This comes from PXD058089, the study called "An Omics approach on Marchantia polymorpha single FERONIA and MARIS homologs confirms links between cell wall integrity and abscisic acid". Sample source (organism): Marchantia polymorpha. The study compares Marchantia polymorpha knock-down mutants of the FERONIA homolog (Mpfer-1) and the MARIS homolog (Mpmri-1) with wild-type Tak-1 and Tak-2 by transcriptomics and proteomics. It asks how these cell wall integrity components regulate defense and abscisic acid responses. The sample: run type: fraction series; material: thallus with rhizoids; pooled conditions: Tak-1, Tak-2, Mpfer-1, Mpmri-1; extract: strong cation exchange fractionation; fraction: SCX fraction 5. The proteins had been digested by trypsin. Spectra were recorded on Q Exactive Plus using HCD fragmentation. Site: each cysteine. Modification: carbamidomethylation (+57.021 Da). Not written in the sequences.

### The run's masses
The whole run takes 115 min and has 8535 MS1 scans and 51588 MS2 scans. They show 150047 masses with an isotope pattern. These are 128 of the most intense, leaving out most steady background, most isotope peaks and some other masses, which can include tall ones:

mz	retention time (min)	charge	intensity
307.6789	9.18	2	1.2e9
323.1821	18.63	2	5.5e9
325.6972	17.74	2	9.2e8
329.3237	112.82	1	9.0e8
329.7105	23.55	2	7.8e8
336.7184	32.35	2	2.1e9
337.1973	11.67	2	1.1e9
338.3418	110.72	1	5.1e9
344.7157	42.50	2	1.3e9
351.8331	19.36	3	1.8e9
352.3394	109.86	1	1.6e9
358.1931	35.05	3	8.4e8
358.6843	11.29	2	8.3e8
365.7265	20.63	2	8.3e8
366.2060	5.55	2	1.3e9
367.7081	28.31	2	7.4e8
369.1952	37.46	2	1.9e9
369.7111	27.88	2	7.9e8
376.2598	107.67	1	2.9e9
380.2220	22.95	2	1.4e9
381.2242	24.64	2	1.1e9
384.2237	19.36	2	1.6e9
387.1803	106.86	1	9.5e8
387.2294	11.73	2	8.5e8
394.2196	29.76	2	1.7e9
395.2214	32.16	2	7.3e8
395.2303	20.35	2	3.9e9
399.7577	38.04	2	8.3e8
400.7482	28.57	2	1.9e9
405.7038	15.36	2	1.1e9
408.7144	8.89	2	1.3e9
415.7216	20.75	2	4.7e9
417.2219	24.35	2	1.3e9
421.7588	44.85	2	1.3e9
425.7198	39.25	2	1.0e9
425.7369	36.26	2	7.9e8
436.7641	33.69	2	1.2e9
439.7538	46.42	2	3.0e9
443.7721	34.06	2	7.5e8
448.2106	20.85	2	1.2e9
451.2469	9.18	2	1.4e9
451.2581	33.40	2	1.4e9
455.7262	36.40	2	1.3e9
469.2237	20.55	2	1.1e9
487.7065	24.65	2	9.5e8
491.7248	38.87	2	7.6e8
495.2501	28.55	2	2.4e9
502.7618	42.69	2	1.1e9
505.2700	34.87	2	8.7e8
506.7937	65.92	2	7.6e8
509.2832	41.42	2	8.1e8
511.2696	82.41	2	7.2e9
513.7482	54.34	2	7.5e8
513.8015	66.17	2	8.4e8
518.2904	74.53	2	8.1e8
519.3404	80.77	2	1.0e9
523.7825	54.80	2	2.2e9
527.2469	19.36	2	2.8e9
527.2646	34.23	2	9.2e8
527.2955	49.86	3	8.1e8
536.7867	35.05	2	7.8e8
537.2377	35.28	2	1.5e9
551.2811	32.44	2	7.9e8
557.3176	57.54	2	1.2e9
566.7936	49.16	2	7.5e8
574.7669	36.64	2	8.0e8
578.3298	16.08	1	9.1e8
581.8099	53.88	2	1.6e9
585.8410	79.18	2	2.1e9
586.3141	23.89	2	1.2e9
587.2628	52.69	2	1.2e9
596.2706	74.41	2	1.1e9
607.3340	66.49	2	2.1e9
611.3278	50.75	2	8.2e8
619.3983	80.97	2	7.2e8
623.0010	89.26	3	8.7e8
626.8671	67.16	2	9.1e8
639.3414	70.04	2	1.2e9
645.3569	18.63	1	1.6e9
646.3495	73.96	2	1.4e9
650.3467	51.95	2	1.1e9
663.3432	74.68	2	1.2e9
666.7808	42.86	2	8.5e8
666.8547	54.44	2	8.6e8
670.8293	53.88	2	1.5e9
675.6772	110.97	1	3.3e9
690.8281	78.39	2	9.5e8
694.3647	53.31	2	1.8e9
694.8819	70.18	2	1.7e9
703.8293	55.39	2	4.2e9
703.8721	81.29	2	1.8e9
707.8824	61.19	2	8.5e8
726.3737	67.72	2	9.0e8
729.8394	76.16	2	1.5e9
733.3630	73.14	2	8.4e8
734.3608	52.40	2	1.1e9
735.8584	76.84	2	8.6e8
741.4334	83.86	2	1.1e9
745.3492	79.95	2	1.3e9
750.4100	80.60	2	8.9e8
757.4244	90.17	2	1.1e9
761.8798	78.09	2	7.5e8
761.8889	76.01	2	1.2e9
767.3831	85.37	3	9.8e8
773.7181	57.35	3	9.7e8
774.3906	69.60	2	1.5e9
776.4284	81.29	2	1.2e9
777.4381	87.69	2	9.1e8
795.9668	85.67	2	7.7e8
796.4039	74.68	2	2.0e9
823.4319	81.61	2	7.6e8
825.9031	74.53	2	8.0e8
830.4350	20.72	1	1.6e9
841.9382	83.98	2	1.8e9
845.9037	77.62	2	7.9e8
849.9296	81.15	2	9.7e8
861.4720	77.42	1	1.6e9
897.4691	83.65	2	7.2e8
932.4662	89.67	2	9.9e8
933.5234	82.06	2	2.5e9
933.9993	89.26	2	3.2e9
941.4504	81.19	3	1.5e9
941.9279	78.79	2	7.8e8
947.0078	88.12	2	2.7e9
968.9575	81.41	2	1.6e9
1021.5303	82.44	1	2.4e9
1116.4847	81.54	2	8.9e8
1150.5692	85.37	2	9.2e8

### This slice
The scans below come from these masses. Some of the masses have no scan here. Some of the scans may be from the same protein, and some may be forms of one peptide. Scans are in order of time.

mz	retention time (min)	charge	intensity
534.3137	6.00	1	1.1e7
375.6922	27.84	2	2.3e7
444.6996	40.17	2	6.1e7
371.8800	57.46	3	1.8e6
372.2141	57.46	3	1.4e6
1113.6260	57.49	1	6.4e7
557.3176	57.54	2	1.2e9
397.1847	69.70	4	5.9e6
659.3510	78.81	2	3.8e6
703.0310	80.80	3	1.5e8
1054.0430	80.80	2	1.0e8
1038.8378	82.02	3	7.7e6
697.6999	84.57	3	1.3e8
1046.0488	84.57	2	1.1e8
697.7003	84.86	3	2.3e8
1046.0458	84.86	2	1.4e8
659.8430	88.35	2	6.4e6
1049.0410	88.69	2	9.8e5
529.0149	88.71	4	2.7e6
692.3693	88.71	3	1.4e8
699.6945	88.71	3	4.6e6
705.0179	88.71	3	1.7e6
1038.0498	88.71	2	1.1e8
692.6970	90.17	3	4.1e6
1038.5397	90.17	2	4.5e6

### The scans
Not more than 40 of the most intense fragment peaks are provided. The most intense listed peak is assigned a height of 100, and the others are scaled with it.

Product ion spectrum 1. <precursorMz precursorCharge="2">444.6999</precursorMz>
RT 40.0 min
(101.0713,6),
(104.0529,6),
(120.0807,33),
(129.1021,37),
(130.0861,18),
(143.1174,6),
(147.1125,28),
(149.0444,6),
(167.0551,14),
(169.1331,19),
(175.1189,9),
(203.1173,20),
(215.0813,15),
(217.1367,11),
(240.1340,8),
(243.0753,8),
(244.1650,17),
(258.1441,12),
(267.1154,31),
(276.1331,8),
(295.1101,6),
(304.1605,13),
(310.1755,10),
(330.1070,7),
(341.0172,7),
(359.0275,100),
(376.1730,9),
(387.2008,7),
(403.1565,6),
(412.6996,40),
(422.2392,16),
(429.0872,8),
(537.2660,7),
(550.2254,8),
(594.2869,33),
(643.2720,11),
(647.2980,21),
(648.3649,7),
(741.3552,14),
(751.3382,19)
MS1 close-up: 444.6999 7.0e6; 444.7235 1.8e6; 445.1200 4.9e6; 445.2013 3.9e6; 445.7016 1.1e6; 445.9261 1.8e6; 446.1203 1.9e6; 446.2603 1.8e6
Suggested sequence: M(ox)FGDFQK
Estimated probability: 99%
Other possibilities: none
Fragment matches: 412.6996 -> precursor-CH4SO 2+, 129.1021 -> y1-H2O, 594.2869 -> y5, 120.0807 -> Imm-F, 267.1154 -> a2, 147.1125 -> y1, 130.0861 -> y1-NH3, 422.2392 -> y3, 741.3552 -> y6, 258.1441 -> y2-NH3, 550.2254 -> b5-CH4SO, 537.2660 -> y4, 104.0529 -> Imm-M, 101.0713 -> Imm-Q, 295.1101 -> b2

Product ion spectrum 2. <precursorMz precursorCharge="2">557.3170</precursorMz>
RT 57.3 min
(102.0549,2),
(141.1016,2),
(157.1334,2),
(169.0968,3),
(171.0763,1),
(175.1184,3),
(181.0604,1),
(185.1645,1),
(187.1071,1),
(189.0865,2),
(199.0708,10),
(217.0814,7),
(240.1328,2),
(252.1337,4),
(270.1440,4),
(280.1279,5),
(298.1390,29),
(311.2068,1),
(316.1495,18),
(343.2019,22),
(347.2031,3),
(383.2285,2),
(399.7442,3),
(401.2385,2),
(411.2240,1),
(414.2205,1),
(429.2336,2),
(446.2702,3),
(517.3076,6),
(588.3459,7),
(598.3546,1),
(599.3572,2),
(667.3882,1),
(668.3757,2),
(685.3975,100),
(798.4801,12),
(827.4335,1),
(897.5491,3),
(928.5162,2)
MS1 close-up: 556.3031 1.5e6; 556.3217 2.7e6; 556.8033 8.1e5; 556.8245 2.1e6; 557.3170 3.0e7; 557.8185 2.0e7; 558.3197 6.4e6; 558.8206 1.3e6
Suggested sequence: ESVLPAAVTAR
Estimated probability: 99%
Other possibilities: none
Fragment matches: 685.3975 -> y7, 298.1390 -> b3-H2O, 343.2019 -> y7 2+, 316.1495 -> b3, 798.4801 -> y8, 199.0708 -> b2-H2O, 588.3459 -> y6, 217.0814 -> b2, 517.3076 -> y5, 446.2702 -> y4, 897.5491 -> y9, 399.7442 -> y8 2+, 169.0968 -> internal-PA, 175.1184 -> y1, 347.2031 -> y3, 189.0865 -> a2, 240.1328 -> internal-PAA, 668.3757 -> y7-NH3, 141.1016 -> internal-PA-CO, 401.2385 -> a4, 102.0549 -> a1, 429.2336 -> b4, 411.2240 -> b4-H2O, 187.1071 -> internal-SV, 667.3882 -> y7-H2O

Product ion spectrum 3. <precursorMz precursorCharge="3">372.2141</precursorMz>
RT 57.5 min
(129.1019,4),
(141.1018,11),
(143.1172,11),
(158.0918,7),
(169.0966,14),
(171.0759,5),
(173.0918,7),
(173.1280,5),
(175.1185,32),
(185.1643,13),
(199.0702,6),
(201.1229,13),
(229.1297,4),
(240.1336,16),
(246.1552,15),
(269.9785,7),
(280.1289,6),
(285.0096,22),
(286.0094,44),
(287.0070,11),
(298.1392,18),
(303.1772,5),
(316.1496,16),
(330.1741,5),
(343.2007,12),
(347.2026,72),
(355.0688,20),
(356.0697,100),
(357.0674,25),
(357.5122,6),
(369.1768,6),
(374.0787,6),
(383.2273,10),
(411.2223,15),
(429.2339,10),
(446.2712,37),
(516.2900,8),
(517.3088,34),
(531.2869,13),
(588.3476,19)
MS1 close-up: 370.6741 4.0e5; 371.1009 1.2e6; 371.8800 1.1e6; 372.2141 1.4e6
Suggested sequence: ESVLPAAVTAR as its M+1 isotope
Estimated probability: 99%
Other possibilities: none
Fragment matches: 347.2026 -> y3, 446.2712 -> y4, 517.3088 -> y5, 175.1185 -> y1, 588.3476 -> y6, 298.1392 -> b3-H2O, 316.1496 -> b3, 240.1336 -> internal-PAA, 246.1552 -> y2, 411.2223 -> b4-H2O, 169.0966 -> internal-PA, 201.1229 -> internal-VT, 343.2007 -> y7 2+, 141.1018 -> internal-PA-CO, 429.2339 -> b4, 173.0918 -> internal-TA, 158.0918 -> y1-NH3, 199.0702 -> b2-H2O, 330.1741 -> y3-NH3, 173.1280 -> internal-VT-CO, 229.1297 -> y2-NH3

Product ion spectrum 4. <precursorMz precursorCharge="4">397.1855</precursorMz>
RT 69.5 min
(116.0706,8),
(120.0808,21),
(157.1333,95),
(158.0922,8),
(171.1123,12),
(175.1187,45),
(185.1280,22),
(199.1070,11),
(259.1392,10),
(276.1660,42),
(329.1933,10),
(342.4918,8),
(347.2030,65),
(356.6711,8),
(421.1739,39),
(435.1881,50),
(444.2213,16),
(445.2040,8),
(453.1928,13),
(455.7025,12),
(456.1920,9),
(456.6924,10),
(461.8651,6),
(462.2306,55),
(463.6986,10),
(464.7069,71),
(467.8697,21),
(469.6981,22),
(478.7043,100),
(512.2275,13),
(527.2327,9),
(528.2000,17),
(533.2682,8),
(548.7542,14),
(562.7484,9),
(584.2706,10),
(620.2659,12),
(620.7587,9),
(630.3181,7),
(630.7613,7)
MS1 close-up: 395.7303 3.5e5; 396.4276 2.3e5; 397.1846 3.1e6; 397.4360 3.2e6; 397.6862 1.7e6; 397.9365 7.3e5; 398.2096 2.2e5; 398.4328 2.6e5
Suggested sequence: ALPTFTAESPADATR, carrying a calcium ion in place of two protons (+37.947 Da) at an undetermined site
Estimated probability: 90%
Other possibilities: none
Fragment matches: 157.1333 -> a2, 347.2030 -> y3, 462.2306 -> y4, 175.1187 -> y1, 276.1660 -> y2, 185.1280 -> b2, 120.0808 -> Imm-F, 444.2213 -> y4-H2O, 171.1123 -> internal-PT-CO, 199.1070 -> internal-PT, 259.1392 -> y2-NH3, 329.1933 -> y3-H2O, 158.0922 -> y1-NH3, 445.2040 -> y4-NH3, 533.2682 -> y5, 630.3181 -> y6

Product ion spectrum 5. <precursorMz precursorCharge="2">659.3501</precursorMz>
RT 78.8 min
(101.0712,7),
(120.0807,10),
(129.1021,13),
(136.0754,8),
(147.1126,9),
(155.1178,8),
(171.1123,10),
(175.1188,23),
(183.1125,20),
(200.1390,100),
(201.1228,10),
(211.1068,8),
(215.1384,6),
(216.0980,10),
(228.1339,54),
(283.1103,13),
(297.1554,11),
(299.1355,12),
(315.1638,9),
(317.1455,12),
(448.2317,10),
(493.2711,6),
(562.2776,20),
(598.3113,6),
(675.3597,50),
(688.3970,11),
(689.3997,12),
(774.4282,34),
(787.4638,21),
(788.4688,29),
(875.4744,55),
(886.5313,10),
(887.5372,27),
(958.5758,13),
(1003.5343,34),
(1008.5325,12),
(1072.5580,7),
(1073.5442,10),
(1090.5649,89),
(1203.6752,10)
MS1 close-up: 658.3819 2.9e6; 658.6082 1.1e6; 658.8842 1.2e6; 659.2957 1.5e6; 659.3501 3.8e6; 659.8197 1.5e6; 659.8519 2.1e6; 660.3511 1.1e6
Suggested sequence: NLSQTVLNAMAR
Estimated probability: 99%
Other possibilities: none
Fragment matches: 200.1390 -> a2, 1090.5649 -> y10, 875.4744 -> y8, 228.1339 -> b2, 675.3597 -> y6, 1003.5343 -> y9, 774.4282 -> y7, 175.1188 -> y1, 562.2776 -> y5, 183.1125 -> internal-LS-H2O, 299.1355 -> internal-SQT-H2O, 317.1455 -> internal-SQT, 297.1554 -> b3-H2O, 201.1228 -> internal-LS, 448.2317 -> y4, 216.0980 -> internal-SQ, 1073.5442 -> y10-NH3, 315.1638 -> b3, 211.1068 -> b2-NH3, 101.0712 -> Imm-Q

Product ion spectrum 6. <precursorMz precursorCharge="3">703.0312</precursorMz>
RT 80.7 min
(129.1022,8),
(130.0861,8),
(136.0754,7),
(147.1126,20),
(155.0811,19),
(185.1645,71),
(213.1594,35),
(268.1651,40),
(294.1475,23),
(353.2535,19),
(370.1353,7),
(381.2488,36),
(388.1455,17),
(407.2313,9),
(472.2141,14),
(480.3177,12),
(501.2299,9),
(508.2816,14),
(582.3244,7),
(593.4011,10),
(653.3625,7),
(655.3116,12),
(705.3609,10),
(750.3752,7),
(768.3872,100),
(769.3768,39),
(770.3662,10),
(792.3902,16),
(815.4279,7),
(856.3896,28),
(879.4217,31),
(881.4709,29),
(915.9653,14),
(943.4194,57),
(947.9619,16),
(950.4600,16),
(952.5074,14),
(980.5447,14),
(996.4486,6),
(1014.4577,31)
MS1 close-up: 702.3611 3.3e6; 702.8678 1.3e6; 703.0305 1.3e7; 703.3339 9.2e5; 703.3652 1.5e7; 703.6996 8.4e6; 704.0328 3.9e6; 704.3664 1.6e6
Suggested sequence: VLPGLIGGSADLASSNM(ox)TLM(ox)K
Estimated probability: 99%
Other possibilities: none
Fragment matches: 185.1645 -> a2, 943.4194 -> y8, 268.1651 -> internal-LPG, 381.2488 -> internal-LPGL, 213.1594 -> b2, 1014.4577 -> y9, 879.4217 -> y8-CH4SO, 856.3896 -> y7, 294.1475 -> y2, 147.1126 -> y1, 155.0811 -> internal-PG, 792.3902 -> y7-CH4SO, 950.4600 -> y9-CH4SO, 947.9619 -> y19 2+, 915.9653 -> y19-CH4SO 2+, 472.2141 -> y8 2+, 508.2816 -> y4, 980.5447 -> b11, 480.3177 -> b5, 655.3116 -> y5, 705.3609 -> y6-CH4SO, 593.4011 -> b6, 407.2313 -> y3, 129.1022 -> y1-H2O, 130.0861 -> y1-NH3, 996.4486 -> y9-H2O

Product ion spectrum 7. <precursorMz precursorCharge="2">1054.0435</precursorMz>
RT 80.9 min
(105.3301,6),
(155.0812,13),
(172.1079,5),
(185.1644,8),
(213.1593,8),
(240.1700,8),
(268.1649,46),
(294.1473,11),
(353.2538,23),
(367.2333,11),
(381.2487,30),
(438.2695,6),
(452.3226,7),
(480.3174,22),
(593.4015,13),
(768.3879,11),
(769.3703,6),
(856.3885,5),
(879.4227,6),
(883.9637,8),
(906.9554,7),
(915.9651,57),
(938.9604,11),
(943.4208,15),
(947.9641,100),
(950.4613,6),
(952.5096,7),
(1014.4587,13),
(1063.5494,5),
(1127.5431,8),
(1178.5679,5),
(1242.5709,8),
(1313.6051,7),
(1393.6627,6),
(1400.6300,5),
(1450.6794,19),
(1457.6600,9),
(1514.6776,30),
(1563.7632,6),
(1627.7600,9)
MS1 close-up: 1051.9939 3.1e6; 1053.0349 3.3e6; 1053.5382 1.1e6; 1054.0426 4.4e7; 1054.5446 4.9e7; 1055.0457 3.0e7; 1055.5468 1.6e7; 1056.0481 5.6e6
Same neutral mass as scan 6, in a different charge state and at about the same time. Recurring here: scan 6's b2, b5, b6, y2, y7, y8, y9 and y19 2+.
Suggested sequence: VLPGLIGGSADLASSNM(ox)TLM(ox)K
Estimated probability: 99%
Other possibilities: none
Fragment matches: 947.9641 -> y19 2+, 915.9651 -> y19-CH4SO 2+, 268.1649 -> internal-LPG, 381.2487 -> internal-LPGL, 1514.6776 -> y15, 480.3174 -> b5, 1450.6794 -> y15-CH4SO, 943.4208 -> y8, 155.0812 -> internal-PG, 1014.4587 -> y9, 593.4015 -> b6, 294.1473 -> y2, 367.2333 -> b4, 938.9604 -> y19-H2O 2+, 1627.7600 -> y16, 1457.6600 -> y14, 1127.5431 -> y10, 185.1644 -> a2, 1242.5709 -> y11, 213.1593 -> b2, 452.3226 -> a5, 1313.6051 -> y12, 438.2695 -> internal-PGLIG, 879.4227 -> y8-CH4SO, 950.4613 -> y9-CH4SO, 1393.6627 -> y14-CH4SO, 1563.7632 -> y16-CH4SO, 856.3885 -> y7, 1178.5679 -> y11-CH4SO, 1400.6300 -> y13, 1063.5494 -> y10-CH4SO

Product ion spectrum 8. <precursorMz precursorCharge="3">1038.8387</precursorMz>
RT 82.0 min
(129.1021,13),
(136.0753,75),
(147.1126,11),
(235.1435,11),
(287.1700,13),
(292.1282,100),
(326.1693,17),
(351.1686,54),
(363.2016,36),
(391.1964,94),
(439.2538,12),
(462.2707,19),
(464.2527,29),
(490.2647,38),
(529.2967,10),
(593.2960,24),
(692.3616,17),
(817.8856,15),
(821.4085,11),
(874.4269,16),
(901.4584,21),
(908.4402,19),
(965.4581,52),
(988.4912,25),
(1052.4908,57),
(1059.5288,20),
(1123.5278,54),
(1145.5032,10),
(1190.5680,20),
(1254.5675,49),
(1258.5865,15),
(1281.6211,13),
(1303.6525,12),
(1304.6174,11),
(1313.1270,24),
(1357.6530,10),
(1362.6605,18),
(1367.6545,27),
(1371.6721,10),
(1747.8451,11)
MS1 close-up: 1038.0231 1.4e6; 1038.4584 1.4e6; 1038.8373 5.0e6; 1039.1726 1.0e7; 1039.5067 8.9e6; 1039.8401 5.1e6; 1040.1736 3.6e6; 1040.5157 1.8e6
Suggested sequence: GAYVVSDNSSSNKPDLIIMASGSEVEIGM(ox)K
Estimated probability: 99%
Other possibilities: none
Fragment matches: 292.1282 -> b3, 391.1964 -> b4, 136.0753 -> Imm-Y, 1052.4908 -> y10, 1123.5278 -> y11, 351.1686 -> y3, 965.4581 -> y9, 1254.5675 -> y12, 490.2647 -> b5, 363.2016 -> a4, 464.2527 -> y4, 1367.6545 -> y13, 988.4912 -> y10-CH4SO, 1313.1270 -> y25 2+, 593.2960 -> y5, 901.4584 -> y9-CH4SO, 1190.5680 -> y12-CH4SO, 1059.5288 -> y20-NH3 2+, 462.2707 -> a5, 908.4402 -> y8, 1362.6605 -> y26 2+, 326.1693 -> internal-PDL, 692.3616 -> y6, 874.4269 -> b17 2+, 817.8856 -> b16 2+, 129.1021 -> y1-H2O, 287.1700 -> y3-CH4SO, 439.2538 -> internal-PDLI, 1303.6525 -> y13-CH4SO, 1747.8451 -> b17, 147.1126 -> y1, 821.4085 -> y7, 1304.6174 -> y25-NH3 2+, 529.2967 -> y5-CH4SO

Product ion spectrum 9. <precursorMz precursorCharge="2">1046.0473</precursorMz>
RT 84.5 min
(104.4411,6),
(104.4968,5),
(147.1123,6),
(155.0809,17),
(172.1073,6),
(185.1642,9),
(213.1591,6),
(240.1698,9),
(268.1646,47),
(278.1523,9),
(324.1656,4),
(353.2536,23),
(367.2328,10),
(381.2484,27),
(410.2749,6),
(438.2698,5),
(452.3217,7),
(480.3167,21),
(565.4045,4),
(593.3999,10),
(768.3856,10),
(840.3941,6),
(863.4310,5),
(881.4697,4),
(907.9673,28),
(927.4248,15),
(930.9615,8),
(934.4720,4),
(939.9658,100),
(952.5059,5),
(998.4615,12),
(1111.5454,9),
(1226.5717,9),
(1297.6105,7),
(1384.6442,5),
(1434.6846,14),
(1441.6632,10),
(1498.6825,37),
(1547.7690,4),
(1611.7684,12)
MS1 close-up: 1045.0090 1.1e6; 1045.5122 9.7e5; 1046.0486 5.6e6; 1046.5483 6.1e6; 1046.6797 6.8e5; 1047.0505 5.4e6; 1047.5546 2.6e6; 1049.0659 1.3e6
Against scan 6, the neutral mass is about 15.99 Da lighter. The peaks in common include that scan's b2, b5, b6 and y1. Moved by the same mass, divided by the ion's charge: scan 6's y2 to 278.1523, y7 to 840.3941, y8 to 927.4248, y9 to 998.4615, y19 2+ to 939.9658.
Suggested sequence: VLPGLIGGSADLASSNM(ox)TLMK
Estimated probability: 95%
Other possibilities: none
Fragment matches: 939.9658 -> y19 2+, 268.1646 -> internal-LPG, 1498.6825 -> y15, 907.9673 -> y19-CH4SO 2+, 381.2484 -> internal-LPGL, 480.3167 -> b5, 155.0809 -> internal-PG, 927.4248 -> y8, 1434.6846 -> y15-CH4SO, 1611.7684 -> y16, 998.4615 -> y9, 593.3999 -> b6, 1441.6632 -> y14, 367.2328 -> b4, 1111.5454 -> y10, 185.1642 -> a2, 1226.5717 -> y11, 278.1523 -> y2, 930.9615 -> y19-H2O 2+, 1297.6105 -> y12, 452.3217 -> a5, 213.1591 -> b2, 147.1123 -> y1, 840.3941 -> y7, 438.2698 -> internal-PGLIG, 863.4310 -> y8-CH4SO, 1384.6442 -> y13, 565.4045 -> a6, 1547.7690 -> y16-CH4SO

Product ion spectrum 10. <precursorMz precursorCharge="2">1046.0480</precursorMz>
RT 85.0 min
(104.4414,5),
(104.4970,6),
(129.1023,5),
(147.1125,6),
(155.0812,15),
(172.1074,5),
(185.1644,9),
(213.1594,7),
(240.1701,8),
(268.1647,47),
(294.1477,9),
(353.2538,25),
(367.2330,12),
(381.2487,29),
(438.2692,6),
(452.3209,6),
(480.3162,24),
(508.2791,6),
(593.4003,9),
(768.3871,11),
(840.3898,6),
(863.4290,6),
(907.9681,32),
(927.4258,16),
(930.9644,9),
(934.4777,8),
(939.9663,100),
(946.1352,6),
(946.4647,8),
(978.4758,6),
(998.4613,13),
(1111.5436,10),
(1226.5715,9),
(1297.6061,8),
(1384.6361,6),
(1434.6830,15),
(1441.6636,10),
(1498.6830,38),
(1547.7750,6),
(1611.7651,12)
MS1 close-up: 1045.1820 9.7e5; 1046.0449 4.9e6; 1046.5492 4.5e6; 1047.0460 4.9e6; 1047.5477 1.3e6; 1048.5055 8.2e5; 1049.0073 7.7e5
Same precursor as scan 9. A modification may sit on another residue here, which would move the fragments between the two sites. The peaks in common include scan 9's y10, y11, y12, y13, y14, y15, y16 and y19 2+.
Suggested sequence: VLPGLIGGSADLASSNMTLM(ox)K
Estimated probability: 98%
Other possibilities: none
Fragment matches: 939.9663 -> y19 2+, 268.1647 -> internal-LPG, 1498.6830 -> y15, 907.9681 -> y19-CH4SO 2+, 381.2487 -> internal-LPGL, 480.3162 -> b5, 927.4258 -> y8, 155.0812 -> internal-PG, 1434.6830 -> y15-CH4SO, 998.4613 -> y9, 1611.7651 -> y16, 367.2330 -> b4, 1111.5436 -> y10, 1441.6636 -> y14, 1226.5715 -> y11, 593.4003 -> b6, 294.1477 -> y2, 185.1644 -> a2, 930.9644 -> y19-H2O 2+, 1297.6061 -> y12, 213.1594 -> b2, 840.3898 -> y7, 438.2692 -> internal-PGLIG, 863.4290 -> y8-CH4SO, 1547.7750 -> y16-CH4SO, 1384.6361 -> y13, 147.1125 -> y1, 452.3209 -> a5, 508.2791 -> y4, 129.1023 -> y1-H2O

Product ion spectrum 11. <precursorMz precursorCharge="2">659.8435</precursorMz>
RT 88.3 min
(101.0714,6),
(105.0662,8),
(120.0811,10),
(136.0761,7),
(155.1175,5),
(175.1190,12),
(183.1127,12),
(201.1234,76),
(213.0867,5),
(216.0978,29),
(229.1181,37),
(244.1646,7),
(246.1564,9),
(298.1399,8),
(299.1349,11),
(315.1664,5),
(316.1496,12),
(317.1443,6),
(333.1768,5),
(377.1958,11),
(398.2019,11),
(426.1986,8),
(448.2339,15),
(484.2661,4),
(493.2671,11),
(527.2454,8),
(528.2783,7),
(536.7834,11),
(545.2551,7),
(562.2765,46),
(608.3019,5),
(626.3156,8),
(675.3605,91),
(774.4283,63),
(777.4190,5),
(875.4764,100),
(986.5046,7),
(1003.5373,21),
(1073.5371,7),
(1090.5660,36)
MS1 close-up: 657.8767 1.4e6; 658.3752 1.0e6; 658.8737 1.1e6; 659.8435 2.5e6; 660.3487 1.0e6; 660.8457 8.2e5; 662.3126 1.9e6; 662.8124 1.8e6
Relative to scan 5, the neutral mass is about 0.99 Da heavier. The peaks in common include that scan's y1, y4, y5, y6, y7, y8, y9 and y10. Moved by the same mass: that scan's b2 to 229.1181, b3 to 316.1496.
Suggested sequence: N(deam)LSQTVLNAMAR
Estimated probability: 98%
Other possibilities: none
Fragment matches: 875.4764 -> y8, 675.3605 -> y6, 201.1234 -> a2, 774.4283 -> y7, 562.2765 -> y5, 229.1181 -> b2, 1090.5660 -> y10, 216.0978 -> internal-SQ, 1003.5373 -> y9, 448.2339 -> y4, 316.1496 -> b3, 175.1190 -> y1, 493.2671 -> y9-H2O 2+, 536.7834 -> y10-H2O 2+, 299.1349 -> internal-SQT-H2O, 377.1958 -> y3, 246.1564 -> y2, 527.2454 -> b5-H2O, 626.3156 -> b6-H2O, 298.1399 -> b3-H2O, 426.1986 -> b4-H2O, 545.2551 -> b5, 1073.5371 -> b10, 986.5046 -> y9-NH3, 101.0714 -> Imm-Q, 317.1443 -> internal-SQT

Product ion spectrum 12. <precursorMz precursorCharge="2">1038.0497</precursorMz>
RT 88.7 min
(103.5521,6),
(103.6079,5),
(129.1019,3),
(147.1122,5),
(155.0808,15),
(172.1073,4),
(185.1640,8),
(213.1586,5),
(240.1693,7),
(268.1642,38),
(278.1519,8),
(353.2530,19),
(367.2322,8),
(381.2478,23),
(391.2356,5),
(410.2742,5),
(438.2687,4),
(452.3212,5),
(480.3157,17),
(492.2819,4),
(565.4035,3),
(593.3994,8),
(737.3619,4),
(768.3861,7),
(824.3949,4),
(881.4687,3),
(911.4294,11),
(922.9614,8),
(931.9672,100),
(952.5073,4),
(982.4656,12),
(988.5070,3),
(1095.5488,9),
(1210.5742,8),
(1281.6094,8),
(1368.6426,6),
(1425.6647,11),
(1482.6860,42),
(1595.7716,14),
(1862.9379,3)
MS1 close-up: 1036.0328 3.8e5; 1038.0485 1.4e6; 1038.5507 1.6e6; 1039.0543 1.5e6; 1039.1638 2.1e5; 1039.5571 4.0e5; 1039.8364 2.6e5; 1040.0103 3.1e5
Relative to scan 9, the neutral mass is about 16.00 Da lighter. The peaks in common include that scan's b2, b4, b5, b6, y1 and y2. Shifted by that mass: that scan's y7 to 824.3949, y8 to 911.4294, y9 to 982.4656, y10 to 1095.5488, y11 to 1210.5742.
Suggested sequence: VLPGLIGGSADLASSNMTLMK
Estimated probability: 99%
Other possibilities: none
Fragment matches: 931.9672 -> y19 2+, 1482.6860 -> y15, 268.1642 -> internal-LPG, 381.2478 -> internal-LPGL, 480.3157 -> b5, 155.0808 -> internal-PG, 1595.7716 -> y16, 982.4656 -> y9, 911.4294 -> y8, 1425.6647 -> y14, 1095.5488 -> y10, 278.1519 -> y2, 1210.5742 -> y11, 593.3994 -> b6, 185.1640 -> a2, 922.9614 -> y19-H2O 2+, 1281.6094 -> y12, 367.2322 -> b4, 1368.6426 -> y13, 213.1586 -> b2, 452.3212 -> a5, 147.1122 -> y1, 391.2356 -> y3, 492.2819 -> y4, 824.3949 -> y7, 438.2687 -> internal-PGLIG, 737.3619 -> y6, 565.4035 -> a6, 1862.9379 -> y19, 988.5070 -> y20 2+, 129.1019 -> y1-H2O

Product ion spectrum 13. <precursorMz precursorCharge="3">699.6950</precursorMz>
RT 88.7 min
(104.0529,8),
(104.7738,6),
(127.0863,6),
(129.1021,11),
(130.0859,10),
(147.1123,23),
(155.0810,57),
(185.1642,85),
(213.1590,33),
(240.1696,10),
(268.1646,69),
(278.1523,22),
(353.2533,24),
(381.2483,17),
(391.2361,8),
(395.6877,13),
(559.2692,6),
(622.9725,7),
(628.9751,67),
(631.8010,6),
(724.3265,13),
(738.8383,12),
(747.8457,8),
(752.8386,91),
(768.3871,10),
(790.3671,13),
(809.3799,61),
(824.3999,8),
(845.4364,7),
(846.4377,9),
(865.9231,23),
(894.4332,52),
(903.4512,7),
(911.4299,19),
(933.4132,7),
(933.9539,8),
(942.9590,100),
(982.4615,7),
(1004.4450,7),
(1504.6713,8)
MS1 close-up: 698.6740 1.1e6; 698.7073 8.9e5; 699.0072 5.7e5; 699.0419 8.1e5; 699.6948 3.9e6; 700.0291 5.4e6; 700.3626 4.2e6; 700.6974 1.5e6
Compared with scan 12, this peptide measures about 21.98 Da heavier. The peaks in common include that scan's b2, y1, y2, y3, y7, y8 and y9. Shifted by that mass, divided by the ion's charge: that scan's y15 to 1504.6713, y19 2+ to 942.9590.
Suggested sequence: VLPGLIGGSADLASSNMTLMK and a sodium ion in place of a proton (+21.982 Da), position not fixed by the fragments
Estimated probability: 90%
Other possibilities: none
Fragment matches: 942.9590 -> y19 2+, 752.8386 -> y15 2+, 185.1642 -> a2, 268.1646 -> internal-LPG, 628.9751 -> y19 3+, 809.3799 -> y16 2+, 155.0810 -> internal-PG, 894.4332 -> y18 2+, 213.1590 -> b2, 147.1123 -> y1, 865.9231 -> y17 2+, 278.1523 -> y2, 911.4299 -> y8, 381.2483 -> internal-LPGL, 724.3265 -> y14 2+, 129.1021 -> y1-H2O, 130.0859 -> y1-NH3, 824.3999 -> y7, 1504.6713 -> y15, 104.0529 -> Imm-M, 933.9539 -> y19-H2O 2+, 391.2361 -> y3, 982.4615 -> y9, 127.0863 -> internal-PG-CO

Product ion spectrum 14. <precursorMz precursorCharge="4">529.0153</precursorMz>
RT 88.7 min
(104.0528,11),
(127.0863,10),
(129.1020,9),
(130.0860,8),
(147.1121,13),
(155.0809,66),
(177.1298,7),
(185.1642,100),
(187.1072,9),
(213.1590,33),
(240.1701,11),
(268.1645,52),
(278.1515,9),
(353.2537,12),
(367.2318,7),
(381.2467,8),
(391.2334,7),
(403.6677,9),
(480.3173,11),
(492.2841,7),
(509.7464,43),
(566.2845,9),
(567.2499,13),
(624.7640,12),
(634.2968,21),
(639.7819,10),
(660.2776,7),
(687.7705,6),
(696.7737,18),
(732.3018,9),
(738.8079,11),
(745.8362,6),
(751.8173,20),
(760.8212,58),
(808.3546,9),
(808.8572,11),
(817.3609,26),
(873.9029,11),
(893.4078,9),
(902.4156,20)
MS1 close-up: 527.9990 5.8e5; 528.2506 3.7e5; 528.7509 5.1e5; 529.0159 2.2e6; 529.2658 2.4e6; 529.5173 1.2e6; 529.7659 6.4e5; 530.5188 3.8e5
Against scan 12, this peptide measures about 37.95 Da heavier. Shared peaks include scan 12's b2, b4, b5, y1, y2, y3 and y4.
Suggested sequence: VLPGLIGGSADLASSNMTLMK and a calcium ion in place of two protons (+37.947 Da), position not fixed by the fragments
Estimated probability: 90%
Other possibilities: none
Fragment matches: 185.1642 -> a2, 155.0809 -> internal-PG, 760.8212 -> y15 2+, 268.1645 -> internal-LPG, 213.1590 -> b2, 817.3609 -> y16 2+, 902.4156 -> y18 2+, 751.8173 -> y15-H2O 2+, 147.1121 -> y1, 624.7640 -> y11 2+, 104.0528 -> Imm-M, 873.9029 -> y17 2+, 480.3173 -> b5, 808.8572 -> y16-NH3 2+, 127.0863 -> internal-PG-CO, 129.1020 -> y1-H2O, 732.3018 -> y14 2+, 893.4078 -> y8-H2O, 278.1515 -> y2, 808.3546 -> y16-H2O 2+, 130.0860 -> y1-NH3, 381.2467 -> internal-LPGL, 492.2841 -> y4, 367.2318 -> b4, 660.2776 -> y12 2+, 391.2334 -> y3

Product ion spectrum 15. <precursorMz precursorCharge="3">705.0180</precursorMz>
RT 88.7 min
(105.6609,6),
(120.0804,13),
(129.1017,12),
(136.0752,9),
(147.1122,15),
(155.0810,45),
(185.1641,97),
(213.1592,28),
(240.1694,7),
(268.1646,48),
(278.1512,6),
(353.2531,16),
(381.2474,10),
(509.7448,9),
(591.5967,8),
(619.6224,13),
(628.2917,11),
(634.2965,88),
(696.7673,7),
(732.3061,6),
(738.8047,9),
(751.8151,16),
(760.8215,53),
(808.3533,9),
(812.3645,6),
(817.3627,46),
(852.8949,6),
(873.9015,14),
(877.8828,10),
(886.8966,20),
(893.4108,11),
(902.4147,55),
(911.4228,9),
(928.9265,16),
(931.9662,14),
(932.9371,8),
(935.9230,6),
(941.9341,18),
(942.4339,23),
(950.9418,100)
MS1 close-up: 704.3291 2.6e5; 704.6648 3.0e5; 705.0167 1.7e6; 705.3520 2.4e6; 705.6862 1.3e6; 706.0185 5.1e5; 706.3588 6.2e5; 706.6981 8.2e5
Suggested sequence: VLPGLIGGSADLASSNMTLMK with a calcium ion in place of two protons (+37.947 Da); the site is not settled
Estimated probability: 40%
Other possibilities: none
Fragment matches: 950.9418 -> y19 2+, 185.1641 -> a2, 634.2965 -> y19 3+, 902.4147 -> y18 2+, 760.8215 -> y15 2+, 268.1646 -> internal-LPG, 817.3627 -> y16 2+, 155.0810 -> internal-PG, 213.1592 -> b2, 942.4339 -> y19-NH3 2+, 941.9341 -> y19-H2O 2+, 751.8151 -> y15-H2O 2+, 147.1122 -> y1, 873.9015 -> y17 2+, 129.1017 -> y1-H2O, 893.4108 -> y8-H2O, 381.2474 -> internal-LPGL, 808.3533 -> y16-H2O 2+, 911.4228 -> y8, 278.1512 -> y2, 732.3061 -> y14 2+

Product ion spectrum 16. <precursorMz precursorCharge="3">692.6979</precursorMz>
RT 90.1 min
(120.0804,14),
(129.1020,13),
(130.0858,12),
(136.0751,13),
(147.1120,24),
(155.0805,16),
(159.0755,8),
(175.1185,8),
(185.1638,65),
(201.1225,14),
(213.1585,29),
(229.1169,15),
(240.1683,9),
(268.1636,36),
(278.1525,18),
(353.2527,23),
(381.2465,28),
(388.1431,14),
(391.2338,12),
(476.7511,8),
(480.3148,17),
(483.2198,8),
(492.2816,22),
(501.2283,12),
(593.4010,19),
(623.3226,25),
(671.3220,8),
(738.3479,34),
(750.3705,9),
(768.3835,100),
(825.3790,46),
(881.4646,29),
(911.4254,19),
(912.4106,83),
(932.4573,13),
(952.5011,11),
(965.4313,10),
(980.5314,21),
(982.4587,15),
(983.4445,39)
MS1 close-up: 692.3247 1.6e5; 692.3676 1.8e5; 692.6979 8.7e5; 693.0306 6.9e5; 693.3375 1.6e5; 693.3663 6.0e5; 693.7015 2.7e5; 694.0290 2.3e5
Against scan 12, this peptide measures about 0.99 Da heavier. The peaks in common include scan 12's b2, b5, b6, y1, y2, y3 and y4. Shifted by that mass, divided by the ion's charge: scan 12's y6 to 738.3479, y7 to 825.3790, y8 to 912.4106, y9 to 983.4445, y19 2+ to 932.4573.
Suggested sequence: VLPGLIGGSADLASSN(deam)MTLMK
Estimated probability: 99%
Other possibilities: none
Fragment matches: 912.4106 -> y8, 185.1638 -> a2, 825.3790 -> y7, 983.4445 -> y9, 268.1636 -> internal-LPG, 738.3479 -> y6, 213.1585 -> b2, 381.2465 -> internal-LPGL, 623.3226 -> y5, 147.1120 -> y1, 492.2816 -> y4, 980.5314 -> b11, 593.4010 -> b6, 278.1525 -> y2, 480.3148 -> b5, 155.0805 -> internal-PG, 229.1169 -> internal-DL, 201.1225 -> internal-DL-CO, 932.4573 -> y19 2+, 129.1020 -> y1-H2O, 130.0858 -> y1-NH3, 391.2338 -> y3, 965.4313 -> y9-H2O, 483.2198 -> y9-H2O 2+, 159.0755 -> internal-SA

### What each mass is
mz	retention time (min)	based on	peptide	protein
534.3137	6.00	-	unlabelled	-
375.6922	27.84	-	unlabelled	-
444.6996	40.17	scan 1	M(ox)FGDFQK	transketolase (A0A176VV86)
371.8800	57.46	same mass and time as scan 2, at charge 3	ESVLPAAVTAR	transketolase (A0A176VV86)
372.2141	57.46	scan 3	ESVLPAAVTAR as its M+1 isotope	transketolase (A0A176VV86)
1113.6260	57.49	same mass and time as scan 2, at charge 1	ESVLPAAVTAR	transketolase (A0A176VV86)
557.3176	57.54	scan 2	ESVLPAAVTAR	transketolase (A0A176VV86)
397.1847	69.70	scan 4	ALPTFTAESPADATR with a calcium ion in place of two protons (+37.947 Da) (unlocalised)	transketolase (A0A176VV86)
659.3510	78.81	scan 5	NLSQTVLNAMAR	transketolase (A0A176VV86)
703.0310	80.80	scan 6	VLPGLIGGSADLASSNM(ox)TLM(ox)K	transketolase (A0A176VV86)
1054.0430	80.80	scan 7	VLPGLIGGSADLASSNM(ox)TLM(ox)K	transketolase (A0A176VV86)
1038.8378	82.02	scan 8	GAYVVSDNSSSNKPDLIIMASGSEVEIGM(ox)K	transketolase (A0A176VV86)
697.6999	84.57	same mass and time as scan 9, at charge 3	VLPGLIGGSADLASSNM(ox)TLMK	transketolase (A0A176VV86)
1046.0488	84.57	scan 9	VLPGLIGGSADLASSNM(ox)TLMK	transketolase (A0A176VV86)
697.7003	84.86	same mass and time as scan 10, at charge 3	VLPGLIGGSADLASSNMTLM(ox)K	transketolase (A0A176VV86)
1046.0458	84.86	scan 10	VLPGLIGGSADLASSNMTLM(ox)K	transketolase (A0A176VV86)
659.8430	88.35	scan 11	N(deam)LSQTVLNAMAR	transketolase (A0A176VV86)
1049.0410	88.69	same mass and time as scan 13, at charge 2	VLPGLIGGSADLASSNMTLMK, carrying a sodium ion in place of a proton (+21.982 Da) at an undetermined site	transketolase (A0A176VV86)
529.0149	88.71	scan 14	VLPGLIGGSADLASSNMTLMK plus a calcium ion in place of two protons (+37.947 Da), site not determined	transketolase (A0A176VV86)
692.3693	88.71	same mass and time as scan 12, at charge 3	VLPGLIGGSADLASSNMTLMK	transketolase (A0A176VV86)
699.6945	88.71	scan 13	VLPGLIGGSADLASSNMTLMK plus a sodium ion in place of a proton (+21.982 Da), site not determined	transketolase (A0A176VV86)
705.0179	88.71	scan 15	VLPGLIGGSADLASSNMTLMK plus a calcium ion in place of two protons (+37.947 Da), site not determined (only a guess)	transketolase (A0A176VV86), if the peptide is right
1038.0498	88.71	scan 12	VLPGLIGGSADLASSNMTLMK	transketolase (A0A176VV86)
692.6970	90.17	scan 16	VLPGLIGGSADLASSN(deam)MTLMK	transketolase (A0A176VV86)
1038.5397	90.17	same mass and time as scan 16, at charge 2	VLPGLIGGSADLASSN(deam)MTLMK	transketolase (A0A176VV86)

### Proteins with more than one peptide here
- Scans 1, 2, 3, 4, 5, 6, 7, 8, 9, 10, 11, 12, 13, 14 and 16: 6 peptides of transketolase (AXG93_3340s1130, A0A176VV86). These scans cover residues 556-610, 751-780 and 812-822 of its 877 residues. Scan 15 may belong here too.